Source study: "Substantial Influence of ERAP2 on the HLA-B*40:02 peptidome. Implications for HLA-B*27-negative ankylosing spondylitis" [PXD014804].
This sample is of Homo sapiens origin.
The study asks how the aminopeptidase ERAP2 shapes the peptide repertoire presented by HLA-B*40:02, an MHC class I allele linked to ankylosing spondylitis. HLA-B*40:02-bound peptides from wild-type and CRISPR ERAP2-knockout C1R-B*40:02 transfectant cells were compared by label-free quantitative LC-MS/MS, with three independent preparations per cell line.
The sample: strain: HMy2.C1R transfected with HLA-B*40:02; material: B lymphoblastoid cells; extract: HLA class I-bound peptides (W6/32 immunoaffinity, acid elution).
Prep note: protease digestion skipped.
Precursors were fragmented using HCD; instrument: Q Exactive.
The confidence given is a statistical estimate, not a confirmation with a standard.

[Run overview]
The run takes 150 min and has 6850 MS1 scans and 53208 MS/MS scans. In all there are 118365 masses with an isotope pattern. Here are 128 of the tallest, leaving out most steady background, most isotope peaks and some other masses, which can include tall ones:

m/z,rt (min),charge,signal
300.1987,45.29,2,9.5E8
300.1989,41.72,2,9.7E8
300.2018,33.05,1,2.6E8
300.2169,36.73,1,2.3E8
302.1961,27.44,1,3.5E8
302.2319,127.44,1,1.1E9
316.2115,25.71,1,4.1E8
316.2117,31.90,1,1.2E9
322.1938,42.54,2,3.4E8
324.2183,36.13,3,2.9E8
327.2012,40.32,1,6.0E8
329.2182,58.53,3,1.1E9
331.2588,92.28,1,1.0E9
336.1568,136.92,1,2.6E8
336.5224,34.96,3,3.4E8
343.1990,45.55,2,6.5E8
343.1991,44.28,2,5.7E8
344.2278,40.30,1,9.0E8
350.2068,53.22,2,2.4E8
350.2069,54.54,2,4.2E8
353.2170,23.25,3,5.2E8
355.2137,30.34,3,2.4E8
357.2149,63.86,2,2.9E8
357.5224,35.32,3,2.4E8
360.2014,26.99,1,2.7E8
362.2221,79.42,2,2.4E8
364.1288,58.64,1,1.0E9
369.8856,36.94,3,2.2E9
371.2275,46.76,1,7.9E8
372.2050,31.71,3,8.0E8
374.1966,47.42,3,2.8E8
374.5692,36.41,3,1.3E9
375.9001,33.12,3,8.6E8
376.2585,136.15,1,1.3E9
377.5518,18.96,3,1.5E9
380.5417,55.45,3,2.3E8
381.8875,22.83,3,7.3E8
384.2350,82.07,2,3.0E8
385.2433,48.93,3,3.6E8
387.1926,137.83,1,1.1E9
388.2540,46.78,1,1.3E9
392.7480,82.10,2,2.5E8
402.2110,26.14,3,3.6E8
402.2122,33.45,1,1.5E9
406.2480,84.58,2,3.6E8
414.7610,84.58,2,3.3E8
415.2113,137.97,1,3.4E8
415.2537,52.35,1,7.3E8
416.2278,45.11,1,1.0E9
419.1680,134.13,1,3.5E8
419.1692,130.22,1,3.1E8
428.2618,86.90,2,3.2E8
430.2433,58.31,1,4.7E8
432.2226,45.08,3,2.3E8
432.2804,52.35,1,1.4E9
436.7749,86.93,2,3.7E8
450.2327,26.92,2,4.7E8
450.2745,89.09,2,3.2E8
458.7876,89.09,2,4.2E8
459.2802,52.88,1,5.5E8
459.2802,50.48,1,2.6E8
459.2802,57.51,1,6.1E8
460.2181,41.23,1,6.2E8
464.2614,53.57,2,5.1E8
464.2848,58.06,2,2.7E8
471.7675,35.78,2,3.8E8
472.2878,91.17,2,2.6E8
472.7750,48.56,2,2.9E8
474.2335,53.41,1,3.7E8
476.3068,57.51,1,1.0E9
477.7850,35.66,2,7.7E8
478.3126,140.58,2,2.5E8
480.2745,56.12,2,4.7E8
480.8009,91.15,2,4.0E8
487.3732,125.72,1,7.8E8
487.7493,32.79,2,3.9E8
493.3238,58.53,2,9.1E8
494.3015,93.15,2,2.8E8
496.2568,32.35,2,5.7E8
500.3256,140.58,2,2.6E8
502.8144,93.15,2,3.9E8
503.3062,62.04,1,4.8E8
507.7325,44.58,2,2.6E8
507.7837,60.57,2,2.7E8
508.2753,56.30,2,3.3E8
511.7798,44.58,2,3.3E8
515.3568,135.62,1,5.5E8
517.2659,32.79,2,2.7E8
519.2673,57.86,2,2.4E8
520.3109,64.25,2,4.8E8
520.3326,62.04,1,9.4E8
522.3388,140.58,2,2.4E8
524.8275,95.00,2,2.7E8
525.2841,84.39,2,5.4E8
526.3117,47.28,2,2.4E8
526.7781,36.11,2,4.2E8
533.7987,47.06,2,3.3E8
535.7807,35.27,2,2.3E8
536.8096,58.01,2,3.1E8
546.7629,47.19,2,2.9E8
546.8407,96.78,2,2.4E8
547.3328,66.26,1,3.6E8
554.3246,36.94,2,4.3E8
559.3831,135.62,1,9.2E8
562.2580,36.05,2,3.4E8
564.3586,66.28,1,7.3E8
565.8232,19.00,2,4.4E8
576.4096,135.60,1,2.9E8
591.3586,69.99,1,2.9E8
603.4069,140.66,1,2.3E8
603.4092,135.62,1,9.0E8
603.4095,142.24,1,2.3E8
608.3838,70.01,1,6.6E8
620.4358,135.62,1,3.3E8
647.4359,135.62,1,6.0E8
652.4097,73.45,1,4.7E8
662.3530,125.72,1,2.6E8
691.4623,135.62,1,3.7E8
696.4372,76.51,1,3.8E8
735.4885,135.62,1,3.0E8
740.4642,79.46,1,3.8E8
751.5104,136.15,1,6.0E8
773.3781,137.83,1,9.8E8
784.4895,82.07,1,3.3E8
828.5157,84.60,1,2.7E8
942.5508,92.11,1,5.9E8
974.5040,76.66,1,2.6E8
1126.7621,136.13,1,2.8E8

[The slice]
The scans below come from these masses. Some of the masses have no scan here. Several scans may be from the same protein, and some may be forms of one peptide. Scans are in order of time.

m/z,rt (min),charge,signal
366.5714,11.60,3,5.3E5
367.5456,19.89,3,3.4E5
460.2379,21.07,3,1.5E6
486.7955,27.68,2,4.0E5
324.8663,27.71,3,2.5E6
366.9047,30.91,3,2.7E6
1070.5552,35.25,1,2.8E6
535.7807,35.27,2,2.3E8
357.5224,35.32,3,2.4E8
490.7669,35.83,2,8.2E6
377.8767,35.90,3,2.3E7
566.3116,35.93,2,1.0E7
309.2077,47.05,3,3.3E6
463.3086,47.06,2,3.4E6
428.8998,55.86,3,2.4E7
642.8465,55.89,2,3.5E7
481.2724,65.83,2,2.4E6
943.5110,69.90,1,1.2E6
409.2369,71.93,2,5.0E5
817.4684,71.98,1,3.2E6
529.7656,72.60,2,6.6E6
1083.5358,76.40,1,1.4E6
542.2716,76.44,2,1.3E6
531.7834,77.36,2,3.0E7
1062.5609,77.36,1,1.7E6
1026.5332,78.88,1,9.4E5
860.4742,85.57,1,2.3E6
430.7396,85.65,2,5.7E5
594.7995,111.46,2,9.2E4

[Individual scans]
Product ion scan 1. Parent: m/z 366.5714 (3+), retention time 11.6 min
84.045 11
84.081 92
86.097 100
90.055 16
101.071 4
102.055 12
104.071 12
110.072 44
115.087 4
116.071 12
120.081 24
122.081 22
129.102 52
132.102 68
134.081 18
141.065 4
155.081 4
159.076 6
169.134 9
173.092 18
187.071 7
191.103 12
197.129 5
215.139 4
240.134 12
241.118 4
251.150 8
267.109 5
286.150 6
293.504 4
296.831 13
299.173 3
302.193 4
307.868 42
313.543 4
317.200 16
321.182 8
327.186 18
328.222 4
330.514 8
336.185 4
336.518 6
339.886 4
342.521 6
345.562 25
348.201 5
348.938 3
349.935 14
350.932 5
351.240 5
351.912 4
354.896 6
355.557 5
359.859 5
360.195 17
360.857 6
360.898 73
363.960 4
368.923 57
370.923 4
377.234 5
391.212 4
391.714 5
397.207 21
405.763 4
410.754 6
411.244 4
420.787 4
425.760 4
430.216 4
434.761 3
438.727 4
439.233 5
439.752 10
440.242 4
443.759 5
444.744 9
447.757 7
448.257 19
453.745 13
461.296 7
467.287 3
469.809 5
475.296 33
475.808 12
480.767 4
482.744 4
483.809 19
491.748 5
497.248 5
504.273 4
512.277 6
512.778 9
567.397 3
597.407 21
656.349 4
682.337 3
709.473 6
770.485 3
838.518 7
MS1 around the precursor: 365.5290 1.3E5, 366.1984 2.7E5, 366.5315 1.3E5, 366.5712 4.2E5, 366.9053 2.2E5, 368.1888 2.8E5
Candidate peptides:
1) KEKKQKPVL [low, 60%]
Source protein: Kinectin (KTN1, Q86UP2), if the peptide is right
Explained peaks: imm E-18 (84.045), imm K-17 (84.081), imm L/I (86.097), imm Q (101.071), imm E (102.055), y1 (132.102), b2-18 (240.134), b2-17 (241.118), y3 (328.222), parent-17^3 (360.898), b6-17^2 (377.234), y7^2 (420.787), b7-17^2 (425.760), b8-17^2 (475.296), b8^2 (483.809), b6 (770.485)

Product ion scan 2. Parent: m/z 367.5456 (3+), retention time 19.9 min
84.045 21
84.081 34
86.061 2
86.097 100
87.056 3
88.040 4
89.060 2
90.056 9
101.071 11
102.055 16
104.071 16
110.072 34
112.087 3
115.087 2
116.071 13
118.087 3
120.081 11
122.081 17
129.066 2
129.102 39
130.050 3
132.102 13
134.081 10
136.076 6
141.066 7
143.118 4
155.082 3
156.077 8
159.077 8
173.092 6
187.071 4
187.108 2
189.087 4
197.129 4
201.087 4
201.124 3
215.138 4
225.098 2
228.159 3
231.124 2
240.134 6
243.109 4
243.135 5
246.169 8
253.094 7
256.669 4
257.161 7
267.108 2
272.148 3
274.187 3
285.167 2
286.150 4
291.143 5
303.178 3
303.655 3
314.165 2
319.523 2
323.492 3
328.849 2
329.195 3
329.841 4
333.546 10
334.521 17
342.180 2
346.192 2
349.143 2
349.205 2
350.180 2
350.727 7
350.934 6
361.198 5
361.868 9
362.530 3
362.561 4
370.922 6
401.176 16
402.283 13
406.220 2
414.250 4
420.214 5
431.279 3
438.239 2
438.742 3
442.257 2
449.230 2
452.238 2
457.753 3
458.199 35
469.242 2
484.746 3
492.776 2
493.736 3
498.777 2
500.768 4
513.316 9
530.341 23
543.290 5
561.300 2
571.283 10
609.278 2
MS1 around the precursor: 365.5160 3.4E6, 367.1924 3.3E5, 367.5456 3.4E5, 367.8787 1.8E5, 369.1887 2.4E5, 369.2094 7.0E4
Candidate peptides:
1) REDGIQKRV [very high, 99%]
Source protein: AH receptor-interacting protein (AIP, O00170)
Explained peaks: imm E-18 (84.045), imm K-17 (84.081), imm L/I (86.097), imm D (88.040), imm Q (101.071), imm E (102.055), imm R-17 (112.087), y1 (118.087), y2-17 (257.161), y2 (274.187), b2 (286.150), y6^2 (350.727), parent-17^3 (361.868), b3 (401.176), y3 (402.283), b4 (458.199), y4-17 (513.316), y4 (530.341), a5 (543.290), b5 (571.283)

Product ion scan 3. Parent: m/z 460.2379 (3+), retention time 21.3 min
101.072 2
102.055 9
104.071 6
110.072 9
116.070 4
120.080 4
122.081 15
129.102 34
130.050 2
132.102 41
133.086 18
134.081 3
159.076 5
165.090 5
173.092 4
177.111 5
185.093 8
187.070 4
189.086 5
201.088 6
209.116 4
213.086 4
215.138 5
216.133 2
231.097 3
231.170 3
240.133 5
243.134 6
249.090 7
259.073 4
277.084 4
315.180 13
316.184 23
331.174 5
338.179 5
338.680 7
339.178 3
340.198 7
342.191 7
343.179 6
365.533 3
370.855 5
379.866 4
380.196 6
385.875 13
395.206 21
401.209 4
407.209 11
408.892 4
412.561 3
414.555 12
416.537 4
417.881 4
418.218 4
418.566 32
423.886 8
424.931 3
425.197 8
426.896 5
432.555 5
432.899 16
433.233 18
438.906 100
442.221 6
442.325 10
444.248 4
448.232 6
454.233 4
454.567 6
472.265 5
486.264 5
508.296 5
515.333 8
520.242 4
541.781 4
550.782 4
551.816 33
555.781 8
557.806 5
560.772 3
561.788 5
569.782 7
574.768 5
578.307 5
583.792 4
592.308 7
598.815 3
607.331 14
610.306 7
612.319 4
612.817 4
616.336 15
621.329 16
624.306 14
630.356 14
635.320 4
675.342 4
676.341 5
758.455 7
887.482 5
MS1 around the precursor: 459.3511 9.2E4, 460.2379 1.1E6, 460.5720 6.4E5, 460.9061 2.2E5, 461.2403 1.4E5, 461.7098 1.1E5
Candidate peptides:
1) M(ox)ESKEKDRQVL [very high, 99%]
Source protein: Squalene synthase (FDFT1, P37268)
Explained peaks: imm Q (101.072), imm E (102.055), y1 (132.102), b2-64 (213.086), y2 (231.170), a2 (249.090), b2-18 (259.073), b2 (277.084), parent-64^3 (438.906), y7^2 (444.248), parent-18^3 (454.233), parent-17^3 (454.567), y8^2 (508.296), y4 (515.333), y9^2 (551.816), b9^2 (574.768), y10-18^2 (607.331), y10^2 (616.336), b10^2 (624.306), y5 (630.356), y6 (758.455), y7 (887.482)

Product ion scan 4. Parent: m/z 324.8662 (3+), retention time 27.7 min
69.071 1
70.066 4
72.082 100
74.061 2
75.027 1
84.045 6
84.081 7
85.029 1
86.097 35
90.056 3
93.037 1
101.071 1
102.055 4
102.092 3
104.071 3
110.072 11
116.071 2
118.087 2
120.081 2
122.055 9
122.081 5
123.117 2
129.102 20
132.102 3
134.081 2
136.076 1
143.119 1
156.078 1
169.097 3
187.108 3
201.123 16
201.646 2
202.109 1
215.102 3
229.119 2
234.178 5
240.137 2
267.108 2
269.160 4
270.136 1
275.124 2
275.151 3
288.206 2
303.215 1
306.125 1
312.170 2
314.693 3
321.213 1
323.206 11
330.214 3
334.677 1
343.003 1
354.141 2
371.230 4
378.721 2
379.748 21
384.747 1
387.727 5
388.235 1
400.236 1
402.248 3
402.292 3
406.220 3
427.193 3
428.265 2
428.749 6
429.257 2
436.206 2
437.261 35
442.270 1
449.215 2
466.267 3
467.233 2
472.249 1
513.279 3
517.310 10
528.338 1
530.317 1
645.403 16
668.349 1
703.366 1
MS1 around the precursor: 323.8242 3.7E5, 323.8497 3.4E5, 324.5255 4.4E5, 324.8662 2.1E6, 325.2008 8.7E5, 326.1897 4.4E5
Candidate peptides:
1) VDIKDRKV [very high, 99%]
Source protein: GTP-binding nuclear protein Ran (RAN, P62826)
Explained peaks: imm V (72.082), imm K-17 (84.081), imm L/I (86.097), y1 (118.087), a2 (187.108), int. DI-28 (201.123), y3^2 (201.646), b2 (215.102), int. DI (229.119), y5-17^2 (314.693), y5^2 (323.206), y6^2 (379.748), y7-17^2 (428.749), y7^2 (437.261), y4 (517.310), y5 (645.403)

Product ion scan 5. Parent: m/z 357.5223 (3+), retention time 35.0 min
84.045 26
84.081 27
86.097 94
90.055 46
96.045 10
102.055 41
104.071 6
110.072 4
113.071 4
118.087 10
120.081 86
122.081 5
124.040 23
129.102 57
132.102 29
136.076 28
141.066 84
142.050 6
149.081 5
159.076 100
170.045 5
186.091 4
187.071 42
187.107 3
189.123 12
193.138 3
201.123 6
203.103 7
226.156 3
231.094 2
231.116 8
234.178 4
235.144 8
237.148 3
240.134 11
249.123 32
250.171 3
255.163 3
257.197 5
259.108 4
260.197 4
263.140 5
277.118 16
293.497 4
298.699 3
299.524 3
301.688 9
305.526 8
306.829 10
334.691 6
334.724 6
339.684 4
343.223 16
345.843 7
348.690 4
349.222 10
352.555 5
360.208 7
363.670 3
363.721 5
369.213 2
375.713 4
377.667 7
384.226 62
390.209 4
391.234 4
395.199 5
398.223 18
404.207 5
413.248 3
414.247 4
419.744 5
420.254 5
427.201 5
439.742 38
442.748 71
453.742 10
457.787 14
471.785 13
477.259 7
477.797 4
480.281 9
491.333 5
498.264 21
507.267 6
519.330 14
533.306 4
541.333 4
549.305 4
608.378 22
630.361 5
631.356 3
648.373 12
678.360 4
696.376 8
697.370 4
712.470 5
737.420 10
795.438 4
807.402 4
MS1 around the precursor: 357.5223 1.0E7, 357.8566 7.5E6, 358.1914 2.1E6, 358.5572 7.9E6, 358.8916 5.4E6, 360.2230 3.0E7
Candidate peptides:
1) GEFEKKYVA [very high, 99%]
Source protein: GTP-binding nuclear protein Ran (RAN, P62826)
Explained peaks: imm E-18 (84.045), imm K-17 (84.081), y1 (90.055), imm E (102.055), imm F (120.081), imm Y (136.076), a2 (159.076), b2 (187.071), y2 (189.123), y6-18^2 (360.208), y6^2 (369.213), int. KYV (391.234), y7^2 (442.748), y4 (480.281), y8-18^2 (498.264), y8^2 (507.267), int. KKYV (519.330), int. FEKK (533.306), int. EKKY (549.305), y5 (608.378), y6 (737.420)

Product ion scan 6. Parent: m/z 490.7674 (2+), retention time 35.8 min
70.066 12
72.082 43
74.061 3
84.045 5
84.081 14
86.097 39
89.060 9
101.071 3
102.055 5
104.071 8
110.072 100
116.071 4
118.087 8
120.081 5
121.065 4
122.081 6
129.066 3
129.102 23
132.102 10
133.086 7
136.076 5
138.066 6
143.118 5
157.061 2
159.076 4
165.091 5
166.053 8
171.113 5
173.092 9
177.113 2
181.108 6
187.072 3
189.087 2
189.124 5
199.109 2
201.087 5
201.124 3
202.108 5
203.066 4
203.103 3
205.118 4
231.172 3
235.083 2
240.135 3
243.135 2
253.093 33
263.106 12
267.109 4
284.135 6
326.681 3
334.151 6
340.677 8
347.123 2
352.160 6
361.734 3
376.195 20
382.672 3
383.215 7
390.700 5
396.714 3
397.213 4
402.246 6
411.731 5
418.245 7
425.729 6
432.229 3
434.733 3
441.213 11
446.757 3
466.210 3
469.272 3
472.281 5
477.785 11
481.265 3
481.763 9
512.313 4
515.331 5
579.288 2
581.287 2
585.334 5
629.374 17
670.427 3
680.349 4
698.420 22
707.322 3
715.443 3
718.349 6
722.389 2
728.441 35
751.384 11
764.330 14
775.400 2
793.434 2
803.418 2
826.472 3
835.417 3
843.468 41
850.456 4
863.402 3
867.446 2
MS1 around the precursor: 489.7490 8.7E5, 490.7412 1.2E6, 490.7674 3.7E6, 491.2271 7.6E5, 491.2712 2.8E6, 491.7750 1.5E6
Candidate peptides:
1) HDVNLGRAV [very high, 99%]
Source protein: Pre-mRNA-processing-splicing factor 8 (PRPF8, Q6P2Q9)
Explained peaks: imm V (72.082), imm L/I (86.097), imm H (110.072), y1 (118.087), y2-18 (171.113), y2 (189.124), b2-18 (235.083), b2 (253.093), b3-18 (334.151), b3 (352.160), b7^2 (396.714), y4 (402.246), b8^2 (432.229), b4 (466.210), parent-18^2 (481.763), y5 (515.331), b5 (579.288), y6 (629.374), y7 (728.441), y8 (843.468)

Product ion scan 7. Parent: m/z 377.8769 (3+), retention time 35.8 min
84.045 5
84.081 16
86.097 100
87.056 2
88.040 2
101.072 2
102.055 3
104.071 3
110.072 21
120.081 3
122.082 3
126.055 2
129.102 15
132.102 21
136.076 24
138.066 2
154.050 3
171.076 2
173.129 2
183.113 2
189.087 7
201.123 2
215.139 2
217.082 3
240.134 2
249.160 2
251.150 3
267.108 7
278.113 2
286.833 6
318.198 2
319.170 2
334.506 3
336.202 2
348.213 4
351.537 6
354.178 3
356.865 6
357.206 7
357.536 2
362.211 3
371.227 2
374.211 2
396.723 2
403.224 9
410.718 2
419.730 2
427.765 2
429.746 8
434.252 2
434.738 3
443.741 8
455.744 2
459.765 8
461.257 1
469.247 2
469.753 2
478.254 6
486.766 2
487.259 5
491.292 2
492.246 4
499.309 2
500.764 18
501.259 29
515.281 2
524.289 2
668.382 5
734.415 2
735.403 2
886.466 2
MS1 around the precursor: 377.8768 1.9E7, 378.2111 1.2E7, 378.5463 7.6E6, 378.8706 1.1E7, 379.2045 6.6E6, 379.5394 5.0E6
Candidate peptides:
1) HEKKSIYNL [high, 90%]
Source protein: Nucleolar protein 14 (NOP14, P78316)
Explained peaks: imm E-18 (84.045), imm K-17 (84.081), imm L/I (86.097), imm N (87.056), imm E (102.055), imm H (110.072), y1 (132.102), imm Y (136.076), int. SI-28 (173.129), int. SI-18 (183.113), int. SI (201.123), b2 (267.108), int. YN (278.113), b6^2 (362.211), b7-18^2 (434.738), b7^2 (443.741), b8-17^2 (492.246), b8^2 (500.764)

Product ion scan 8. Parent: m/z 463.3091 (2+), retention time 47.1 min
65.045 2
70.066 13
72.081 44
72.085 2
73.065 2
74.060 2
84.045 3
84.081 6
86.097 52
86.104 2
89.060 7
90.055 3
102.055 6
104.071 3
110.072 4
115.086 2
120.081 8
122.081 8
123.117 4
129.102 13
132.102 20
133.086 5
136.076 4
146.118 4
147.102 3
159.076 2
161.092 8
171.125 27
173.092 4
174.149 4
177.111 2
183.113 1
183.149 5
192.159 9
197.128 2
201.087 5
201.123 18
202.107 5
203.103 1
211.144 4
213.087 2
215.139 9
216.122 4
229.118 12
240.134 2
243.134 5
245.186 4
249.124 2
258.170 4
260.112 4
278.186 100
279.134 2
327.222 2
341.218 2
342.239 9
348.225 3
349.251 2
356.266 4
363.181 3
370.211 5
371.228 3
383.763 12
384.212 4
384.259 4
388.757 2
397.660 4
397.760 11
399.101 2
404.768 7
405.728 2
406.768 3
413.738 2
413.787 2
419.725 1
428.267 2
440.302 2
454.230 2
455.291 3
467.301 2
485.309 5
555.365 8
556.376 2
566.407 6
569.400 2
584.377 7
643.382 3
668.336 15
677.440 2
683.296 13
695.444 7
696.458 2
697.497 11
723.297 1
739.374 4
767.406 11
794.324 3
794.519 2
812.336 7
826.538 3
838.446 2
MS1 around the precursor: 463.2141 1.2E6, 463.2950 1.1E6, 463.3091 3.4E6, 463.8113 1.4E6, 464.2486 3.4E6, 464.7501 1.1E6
Candidate peptides:
1) VEKKVPLL [very high, 99%]
Source protein: Squalene synthase (FDFT1, P37268)
Explained peaks: imm P (70.066), imm V (72.081), imm E-18 (84.045), imm K-17 (84.081), imm L/I (86.097), imm E (102.055), y1 (132.102), a2 (201.123), b2 (229.118), y2 (245.186), b6^2 (341.218), y3 (342.239), y6^2 (349.251), int. KKV (356.266), b7-18^2 (388.757), b7^2 (397.760), y7-18^2 (404.768), b4-18 (467.301), b4 (485.309), y5 (569.400), b5 (584.377), y6 (697.497), b7 (794.519), y7 (826.538)

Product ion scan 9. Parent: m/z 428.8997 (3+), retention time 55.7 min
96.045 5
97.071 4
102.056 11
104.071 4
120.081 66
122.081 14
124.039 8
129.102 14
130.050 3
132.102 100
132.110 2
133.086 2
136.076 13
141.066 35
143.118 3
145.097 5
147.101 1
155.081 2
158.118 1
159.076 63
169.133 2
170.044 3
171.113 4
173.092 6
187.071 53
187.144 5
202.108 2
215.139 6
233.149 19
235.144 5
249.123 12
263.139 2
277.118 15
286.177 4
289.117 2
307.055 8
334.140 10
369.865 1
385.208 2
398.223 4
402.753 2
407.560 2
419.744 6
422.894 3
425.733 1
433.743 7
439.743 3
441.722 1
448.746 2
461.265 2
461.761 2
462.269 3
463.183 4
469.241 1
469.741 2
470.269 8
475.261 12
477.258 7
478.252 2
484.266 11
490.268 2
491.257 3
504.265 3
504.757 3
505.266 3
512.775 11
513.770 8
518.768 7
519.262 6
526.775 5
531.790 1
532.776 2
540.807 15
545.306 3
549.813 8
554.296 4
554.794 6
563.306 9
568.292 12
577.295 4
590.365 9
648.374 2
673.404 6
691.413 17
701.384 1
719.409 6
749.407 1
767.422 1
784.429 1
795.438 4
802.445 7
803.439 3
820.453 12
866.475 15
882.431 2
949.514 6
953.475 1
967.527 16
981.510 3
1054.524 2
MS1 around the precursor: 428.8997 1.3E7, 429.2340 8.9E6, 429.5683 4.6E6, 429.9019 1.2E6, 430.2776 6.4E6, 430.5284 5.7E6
Candidate peptides:
1) GEFEKKYVATL [very high, 99%]
Source protein: GTP-binding nuclear protein Ran (RAN, P62826)
Explained peaks: imm E (102.056), imm F (120.081), y1 (132.102), imm Y (136.076), int. VA-28 (143.118), int. AT-28 (145.097), int. AT-18 (155.081), a2 (159.076), int. VA (171.113), int. AT (173.092), b2 (187.071), y2-18 (215.139), y2 (233.149), int. YV-28 (235.144), int. EF-28 (249.123), int. YV (263.139), int. EF (277.118), y3-18 (286.177), b3 (334.140), y7-18^2 (402.753), parent-18^3 (422.894), b7^2 (441.722), int. KYVA (462.269), b4 (463.183), b8^2 (491.257), b9^2 (526.775), y9-18^2 (540.807), y9^2 (549.813), b10-18^2 (568.292), b10^2 (577.295), b7 (882.431), b8 (981.510)

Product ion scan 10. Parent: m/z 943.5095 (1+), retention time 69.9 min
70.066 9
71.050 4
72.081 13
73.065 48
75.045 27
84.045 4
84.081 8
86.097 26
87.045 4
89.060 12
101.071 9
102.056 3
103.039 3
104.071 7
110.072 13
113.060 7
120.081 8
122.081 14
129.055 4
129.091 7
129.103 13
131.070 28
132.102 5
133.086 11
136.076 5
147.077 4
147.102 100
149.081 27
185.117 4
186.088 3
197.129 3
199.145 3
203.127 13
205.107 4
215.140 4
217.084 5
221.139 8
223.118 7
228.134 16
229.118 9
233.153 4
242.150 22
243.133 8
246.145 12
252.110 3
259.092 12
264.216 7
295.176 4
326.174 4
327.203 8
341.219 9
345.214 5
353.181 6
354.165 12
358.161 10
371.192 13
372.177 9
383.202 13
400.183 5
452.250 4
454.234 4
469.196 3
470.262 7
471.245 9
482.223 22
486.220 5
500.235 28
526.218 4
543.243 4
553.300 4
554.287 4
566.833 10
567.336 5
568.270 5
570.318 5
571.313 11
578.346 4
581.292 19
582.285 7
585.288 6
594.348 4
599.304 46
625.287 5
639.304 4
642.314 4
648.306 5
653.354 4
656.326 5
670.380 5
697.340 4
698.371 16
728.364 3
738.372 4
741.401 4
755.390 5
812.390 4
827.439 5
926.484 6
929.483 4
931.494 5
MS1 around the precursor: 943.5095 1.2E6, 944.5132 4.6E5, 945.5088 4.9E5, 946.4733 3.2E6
Candidate peptides:
1) EELQVVQV [very high, 98%]
Source protein: Protein timeless homolog (TIMELESS, Q9UNS1)
Explained peaks: imm V (72.081), imm E-18 (84.045), imm L/I (86.097), imm Q (101.071), a1 (102.056), y2-18 (228.134), y2 (246.145), b2 (259.092), y3-18 (327.203), int. LQV (341.219), y3 (345.214), int. ELQ-18 (353.181), int. ELQ (371.192), b3 (372.177), int. ELQV (470.262), b4-18 (482.223), b4 (500.235), a5 (571.313), b5-18 (581.292), b5 (599.304), a6 (670.380), b6 (698.371), parent-17 (926.484)

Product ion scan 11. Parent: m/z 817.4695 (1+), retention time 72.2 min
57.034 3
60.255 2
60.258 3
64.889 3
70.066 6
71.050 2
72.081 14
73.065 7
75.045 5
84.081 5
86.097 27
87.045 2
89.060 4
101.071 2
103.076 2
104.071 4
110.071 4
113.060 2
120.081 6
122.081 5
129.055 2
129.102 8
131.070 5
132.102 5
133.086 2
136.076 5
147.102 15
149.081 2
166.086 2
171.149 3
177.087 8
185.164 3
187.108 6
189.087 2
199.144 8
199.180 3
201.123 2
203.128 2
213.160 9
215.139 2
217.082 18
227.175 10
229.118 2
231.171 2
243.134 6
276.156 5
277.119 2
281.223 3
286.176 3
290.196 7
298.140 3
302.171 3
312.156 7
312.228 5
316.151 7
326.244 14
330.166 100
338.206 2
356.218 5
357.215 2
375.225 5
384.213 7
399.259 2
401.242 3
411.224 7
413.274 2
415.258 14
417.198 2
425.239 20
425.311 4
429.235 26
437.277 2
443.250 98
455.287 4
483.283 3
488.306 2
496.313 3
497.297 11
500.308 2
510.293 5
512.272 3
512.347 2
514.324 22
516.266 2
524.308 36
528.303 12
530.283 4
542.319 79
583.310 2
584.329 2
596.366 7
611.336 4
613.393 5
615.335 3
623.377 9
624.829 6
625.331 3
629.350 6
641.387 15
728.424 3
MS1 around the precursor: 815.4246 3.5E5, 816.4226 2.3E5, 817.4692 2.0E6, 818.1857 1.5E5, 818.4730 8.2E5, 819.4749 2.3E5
Candidate peptides:
1) SELLVVSA [very high, 99%]
Source protein: Nucleolar protein 14 (NOP14, P78316)
Explained peaks: imm V (72.081), imm L/I (86.097), int. VV-28 (171.149), y2 (177.087), int. LV-28 (185.164), int. VS (187.108), a2 (189.087), int. VV (199.144), int. LL-28 (199.180), int. LV (213.160), int. EL-28 (215.139), b2 (217.082), int. LL (227.175), int. EL (243.134), y3 (276.156), int. VVS (286.176), a3 (302.171), int. LVV (312.228), int. LLV (326.244), b3 (330.166), int. ELL-18 (338.206), int. ELL (356.218), y4-18 (357.215), y4 (375.225), int. LVVS (399.259), a4 (415.258), b4-18 (425.239), int. LLVV (425.311), b4 (443.250), int. ELLV (455.287), y5 (488.306), a5 (514.324), b5-18 (524.308), b5 (542.319), a6 (613.393), b6-18 (623.377), b6 (641.387), b7 (728.424)

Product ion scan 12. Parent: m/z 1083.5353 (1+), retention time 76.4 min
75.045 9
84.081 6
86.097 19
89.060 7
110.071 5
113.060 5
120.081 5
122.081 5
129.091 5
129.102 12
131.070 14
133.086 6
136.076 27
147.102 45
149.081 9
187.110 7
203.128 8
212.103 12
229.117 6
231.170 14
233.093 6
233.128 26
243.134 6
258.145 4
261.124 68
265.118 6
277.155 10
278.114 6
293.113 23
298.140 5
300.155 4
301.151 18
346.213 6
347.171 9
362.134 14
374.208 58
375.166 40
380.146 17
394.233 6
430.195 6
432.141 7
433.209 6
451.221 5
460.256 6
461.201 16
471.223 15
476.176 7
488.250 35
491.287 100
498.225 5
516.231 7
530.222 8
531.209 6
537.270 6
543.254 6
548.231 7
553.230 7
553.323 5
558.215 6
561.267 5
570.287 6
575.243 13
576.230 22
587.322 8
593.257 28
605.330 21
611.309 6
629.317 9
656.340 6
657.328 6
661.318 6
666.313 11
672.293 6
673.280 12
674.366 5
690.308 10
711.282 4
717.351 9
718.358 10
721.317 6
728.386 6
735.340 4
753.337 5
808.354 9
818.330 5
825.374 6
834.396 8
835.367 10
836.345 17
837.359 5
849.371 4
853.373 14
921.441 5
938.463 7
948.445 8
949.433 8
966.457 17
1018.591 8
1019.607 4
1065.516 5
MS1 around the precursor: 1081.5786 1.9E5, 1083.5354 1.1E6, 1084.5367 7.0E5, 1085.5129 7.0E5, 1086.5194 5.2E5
Candidate peptides:
1) YESVNPYIV [very high, 99%]
Source protein: Armadillo-like helical domain-containing protein 3 (ARMH3, Q5T2E6)
Explained peaks: imm L/I (86.097), imm Y (136.076), y2 (231.170), a2 (265.118), b2 (293.113), int. SVN (301.151), int. PYI (374.208), int. NPY (375.166), b3 (380.146), y3 (394.233), int. ESVN (430.195), b4-18 (461.201), int. NPYI (488.250), y4 (491.287), b5-18 (575.243), b5-17 (576.230), b5 (593.257), y5 (605.330), b6-18 (672.293), b6-17 (673.280), b6 (690.308), a7 (825.374), b7-18 (835.367), b7-17 (836.345), b7 (853.373), a8 (938.463), b8-18 (948.445), b8-17 (949.433), b8 (966.457), parent-18 (1065.516)

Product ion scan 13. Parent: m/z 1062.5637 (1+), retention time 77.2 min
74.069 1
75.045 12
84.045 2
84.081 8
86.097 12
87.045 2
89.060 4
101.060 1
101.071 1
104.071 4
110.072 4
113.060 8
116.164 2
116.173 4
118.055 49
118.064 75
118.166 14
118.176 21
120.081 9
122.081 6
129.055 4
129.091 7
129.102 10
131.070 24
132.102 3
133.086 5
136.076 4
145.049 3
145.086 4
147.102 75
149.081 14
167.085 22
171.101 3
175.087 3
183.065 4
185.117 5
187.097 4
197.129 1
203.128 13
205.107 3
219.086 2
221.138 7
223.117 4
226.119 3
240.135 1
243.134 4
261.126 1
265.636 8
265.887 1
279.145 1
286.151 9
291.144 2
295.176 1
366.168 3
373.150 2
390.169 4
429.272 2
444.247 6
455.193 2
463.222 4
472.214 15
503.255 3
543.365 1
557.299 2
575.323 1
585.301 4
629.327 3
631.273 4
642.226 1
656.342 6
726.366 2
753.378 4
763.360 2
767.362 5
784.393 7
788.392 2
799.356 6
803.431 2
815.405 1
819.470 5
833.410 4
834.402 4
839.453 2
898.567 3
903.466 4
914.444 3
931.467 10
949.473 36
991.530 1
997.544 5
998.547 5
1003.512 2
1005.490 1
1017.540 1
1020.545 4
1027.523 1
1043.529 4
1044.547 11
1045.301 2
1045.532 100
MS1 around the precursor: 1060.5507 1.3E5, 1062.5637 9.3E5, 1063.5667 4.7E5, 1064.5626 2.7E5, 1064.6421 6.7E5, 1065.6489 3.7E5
Candidate peptides:
1) REGEIAQFL [very high, 99%]
Source protein: AH receptor-interacting protein (AIP, O00170)
Explained peaks: imm E-18 (84.045), imm L/I (86.097), imm Q (101.071), imm F (120.081), y1 (132.102), b2 (286.151), b4-17 (455.193), b4 (472.214), b5 (585.301), b6 (656.342), b7-17 (767.362), b7 (784.393), a8 (903.466), b8-17 (914.444), b8 (931.467), parent-18 (1044.547), parent-17 (1045.532)

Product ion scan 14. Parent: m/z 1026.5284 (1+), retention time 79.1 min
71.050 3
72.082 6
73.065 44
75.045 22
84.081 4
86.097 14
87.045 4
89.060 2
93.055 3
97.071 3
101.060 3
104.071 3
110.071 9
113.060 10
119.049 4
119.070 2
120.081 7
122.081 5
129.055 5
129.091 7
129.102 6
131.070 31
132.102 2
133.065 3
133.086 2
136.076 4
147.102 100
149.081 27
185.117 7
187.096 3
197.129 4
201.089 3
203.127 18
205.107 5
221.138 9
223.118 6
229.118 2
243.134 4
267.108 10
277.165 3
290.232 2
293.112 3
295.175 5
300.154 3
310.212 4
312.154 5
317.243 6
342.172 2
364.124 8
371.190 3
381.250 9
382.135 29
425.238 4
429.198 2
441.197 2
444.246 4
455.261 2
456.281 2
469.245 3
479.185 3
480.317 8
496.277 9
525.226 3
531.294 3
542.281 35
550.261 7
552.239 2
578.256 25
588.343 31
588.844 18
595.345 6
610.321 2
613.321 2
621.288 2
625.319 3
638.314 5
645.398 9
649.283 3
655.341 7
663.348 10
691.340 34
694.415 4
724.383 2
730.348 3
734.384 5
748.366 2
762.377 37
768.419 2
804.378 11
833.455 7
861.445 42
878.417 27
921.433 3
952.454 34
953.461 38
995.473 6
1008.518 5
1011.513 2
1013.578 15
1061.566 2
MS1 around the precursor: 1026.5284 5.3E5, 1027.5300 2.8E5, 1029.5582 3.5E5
Candidate peptides:
1) HEDPVIAVF [very high, 99%]
Source protein: GATOR1 complex protein NPRL3 (NPRL3, Q12980)
Explained peaks: imm V (72.082), imm L/I (86.097), imm H (110.071), imm F (120.081), b2 (267.108), int. PVI (310.212), int. DPV (312.154), int. PVIA (381.250), b3 (382.135), int. DPVI (425.238), int. EDPV (441.197), b4 (479.185), int. PVIAV (480.317), a5 (550.261), b5 (578.256), y6 (645.398), a6 (663.348), b6 (691.340), a7 (734.384), b7 (762.377), a8 (833.455), b8 (861.445), parent-18 (1008.518)

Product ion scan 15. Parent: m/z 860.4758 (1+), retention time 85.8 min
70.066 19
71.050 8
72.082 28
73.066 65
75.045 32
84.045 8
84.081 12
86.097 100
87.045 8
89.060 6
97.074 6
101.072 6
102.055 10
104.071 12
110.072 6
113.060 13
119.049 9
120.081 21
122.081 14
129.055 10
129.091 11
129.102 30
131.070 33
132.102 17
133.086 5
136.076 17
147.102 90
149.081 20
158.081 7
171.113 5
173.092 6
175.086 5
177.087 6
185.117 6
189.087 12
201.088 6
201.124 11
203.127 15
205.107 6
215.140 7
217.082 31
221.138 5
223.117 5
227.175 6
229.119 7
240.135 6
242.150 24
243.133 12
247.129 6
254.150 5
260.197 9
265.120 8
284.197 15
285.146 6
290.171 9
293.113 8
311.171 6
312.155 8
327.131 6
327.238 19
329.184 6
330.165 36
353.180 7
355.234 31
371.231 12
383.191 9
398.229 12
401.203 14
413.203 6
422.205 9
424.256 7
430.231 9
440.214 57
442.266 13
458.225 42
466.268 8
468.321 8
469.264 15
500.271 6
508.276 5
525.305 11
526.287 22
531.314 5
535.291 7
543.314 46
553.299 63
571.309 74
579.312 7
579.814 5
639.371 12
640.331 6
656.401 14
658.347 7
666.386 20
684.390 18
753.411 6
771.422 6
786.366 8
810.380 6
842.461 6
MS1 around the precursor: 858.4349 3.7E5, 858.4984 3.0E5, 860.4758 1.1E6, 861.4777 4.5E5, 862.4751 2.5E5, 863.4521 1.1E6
Candidate peptides:
1) SELAGLLSA [very high, 98%]
Source protein: Signal transducer and activator of transcription 3 (STAT3, P40763)
Explained peaks: imm E-18 (84.045), imm L/I (86.097), imm E (102.055), y2 (177.087), a2 (189.087), b2 (217.082), int. LAG (242.150), int. GLL (284.197), y3 (290.171), b3 (330.165), int. LAGL (355.234), int. GLLS (371.231), b4-18 (383.191), b4 (401.203), a5 (430.231), b5-18 (440.214), y5-18 (442.266), b5 (458.225), y6 (531.314), a6 (543.314), b6-18 (553.299), b6 (571.309), a7 (656.401), b7-18 (666.386), b7 (684.390), b8-18 (753.411), b8 (771.422), parent-18 (842.461)

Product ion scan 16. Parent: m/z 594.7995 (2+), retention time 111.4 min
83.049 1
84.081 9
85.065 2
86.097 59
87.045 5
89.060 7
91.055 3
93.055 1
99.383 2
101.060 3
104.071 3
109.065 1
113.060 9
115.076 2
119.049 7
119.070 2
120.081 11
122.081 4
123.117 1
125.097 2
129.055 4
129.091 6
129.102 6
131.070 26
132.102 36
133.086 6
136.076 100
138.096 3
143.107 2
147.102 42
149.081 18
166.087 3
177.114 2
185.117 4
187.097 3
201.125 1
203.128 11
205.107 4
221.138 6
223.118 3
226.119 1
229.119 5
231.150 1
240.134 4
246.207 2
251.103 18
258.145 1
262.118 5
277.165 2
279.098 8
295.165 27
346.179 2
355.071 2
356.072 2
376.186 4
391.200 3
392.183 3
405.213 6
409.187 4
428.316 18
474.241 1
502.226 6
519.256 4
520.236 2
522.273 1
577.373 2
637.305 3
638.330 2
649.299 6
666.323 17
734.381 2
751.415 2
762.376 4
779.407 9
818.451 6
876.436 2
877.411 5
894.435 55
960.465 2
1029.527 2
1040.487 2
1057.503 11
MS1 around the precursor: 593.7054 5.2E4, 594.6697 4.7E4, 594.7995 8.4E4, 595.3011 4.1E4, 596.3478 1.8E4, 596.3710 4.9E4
Candidate peptides:
1) KEFNFLDYL [very high, 99%]
Source protein: Protein timeless homolog (TIMELESS, Q9UNS1)
Explained peaks: imm K-17 (84.081), imm L/I (86.097), imm F (120.081), y1 (132.102), imm Y (136.076), int. LD-28 (201.125), int. LD (229.119), b2-18 (240.134), int. DY-28 (251.103), b2 (258.145), int. FN (262.118), int. DY (279.098), y2 (295.165), int. FLD (376.186), y3-18 (392.183), b3 (405.213), int. FNF (409.187), b4-17 (502.226), b4 (519.256), int. FNFL (522.273), a5 (638.330), b5-17 (649.299), b5 (666.323), a6 (751.415), b6-17 (762.376), b6 (779.407), b7-17 (877.411), b7 (894.435), b8 (1057.503)

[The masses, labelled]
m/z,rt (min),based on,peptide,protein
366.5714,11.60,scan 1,KEKKQKPVL (uncertain),"KTN1, if the peptide is right"
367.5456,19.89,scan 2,REDGIQKRV,AIP
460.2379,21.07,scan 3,M(ox)ESKEKDRQVL,FDFT1
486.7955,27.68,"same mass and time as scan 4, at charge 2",VDIKDRKV,RAN
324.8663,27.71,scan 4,VDIKDRKV,RAN
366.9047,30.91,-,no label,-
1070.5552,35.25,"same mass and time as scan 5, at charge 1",GEFEKKYVA,RAN
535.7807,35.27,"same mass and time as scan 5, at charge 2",GEFEKKYVA,RAN
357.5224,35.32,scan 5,GEFEKKYVA,RAN
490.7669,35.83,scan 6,HDVNLGRAV,PRPF8
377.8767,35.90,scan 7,HEKKSIYNL,NOP14
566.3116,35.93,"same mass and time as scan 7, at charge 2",HEKKSIYNL,NOP14
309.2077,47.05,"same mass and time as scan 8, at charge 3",VEKKVPLL,FDFT1
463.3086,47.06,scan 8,VEKKVPLL,FDFT1
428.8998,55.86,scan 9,GEFEKKYVATL,RAN
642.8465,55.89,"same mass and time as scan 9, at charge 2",GEFEKKYVATL,RAN
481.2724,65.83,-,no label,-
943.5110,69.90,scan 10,EELQVVQV,TIMELESS
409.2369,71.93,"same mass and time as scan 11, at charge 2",SELLVVSA,NOP14
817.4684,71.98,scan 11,SELLVVSA,NOP14
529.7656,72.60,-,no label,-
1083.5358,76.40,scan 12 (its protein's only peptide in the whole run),YESVNPYIV,ARMH3 (rests on one peptide)
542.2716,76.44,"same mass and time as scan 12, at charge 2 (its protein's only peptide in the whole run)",YESVNPYIV,ARMH3 (rests on one peptide)
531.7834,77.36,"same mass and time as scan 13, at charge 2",REGEIAQFL,AIP
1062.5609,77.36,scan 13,REGEIAQFL,AIP
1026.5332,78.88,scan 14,HEDPVIAVF,NPRL3
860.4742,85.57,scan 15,SELAGLLSA,STAT3
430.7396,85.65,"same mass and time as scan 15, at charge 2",SELAGLLSA,STAT3
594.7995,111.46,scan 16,KEFNFLDYL,TIMELESS

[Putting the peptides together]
- Scans 2 and 13: 2 peptides of AH receptor-interacting protein (AIP, O00170). These scans cover residues 9-17 and 81-89 of its 330 residues.
- Scans 3 and 8: 2 peptides of Squalene synthase (FDFT1, P37268). These scans cover residues 90-97 and 112-122 of its 417 residues.
- Scans 4, 5 and 9: 3 peptides of GTP-binding nuclear protein Ran (RAN, P62826). These scans cover residues 33-43 and 124-131 of its 216 residues.
- Scans 7 and 11: 2 peptides of Nucleolar protein 14 (NOP14, P78316). These scans cover residues 113-121 and 645-652 of its 857 residues.
- Scans 10 and 16: 2 peptides of Protein timeless homolog (TIMELESS, Q9UNS1). These scans cover residues 677-684 and 687-695 of its 1208 residues.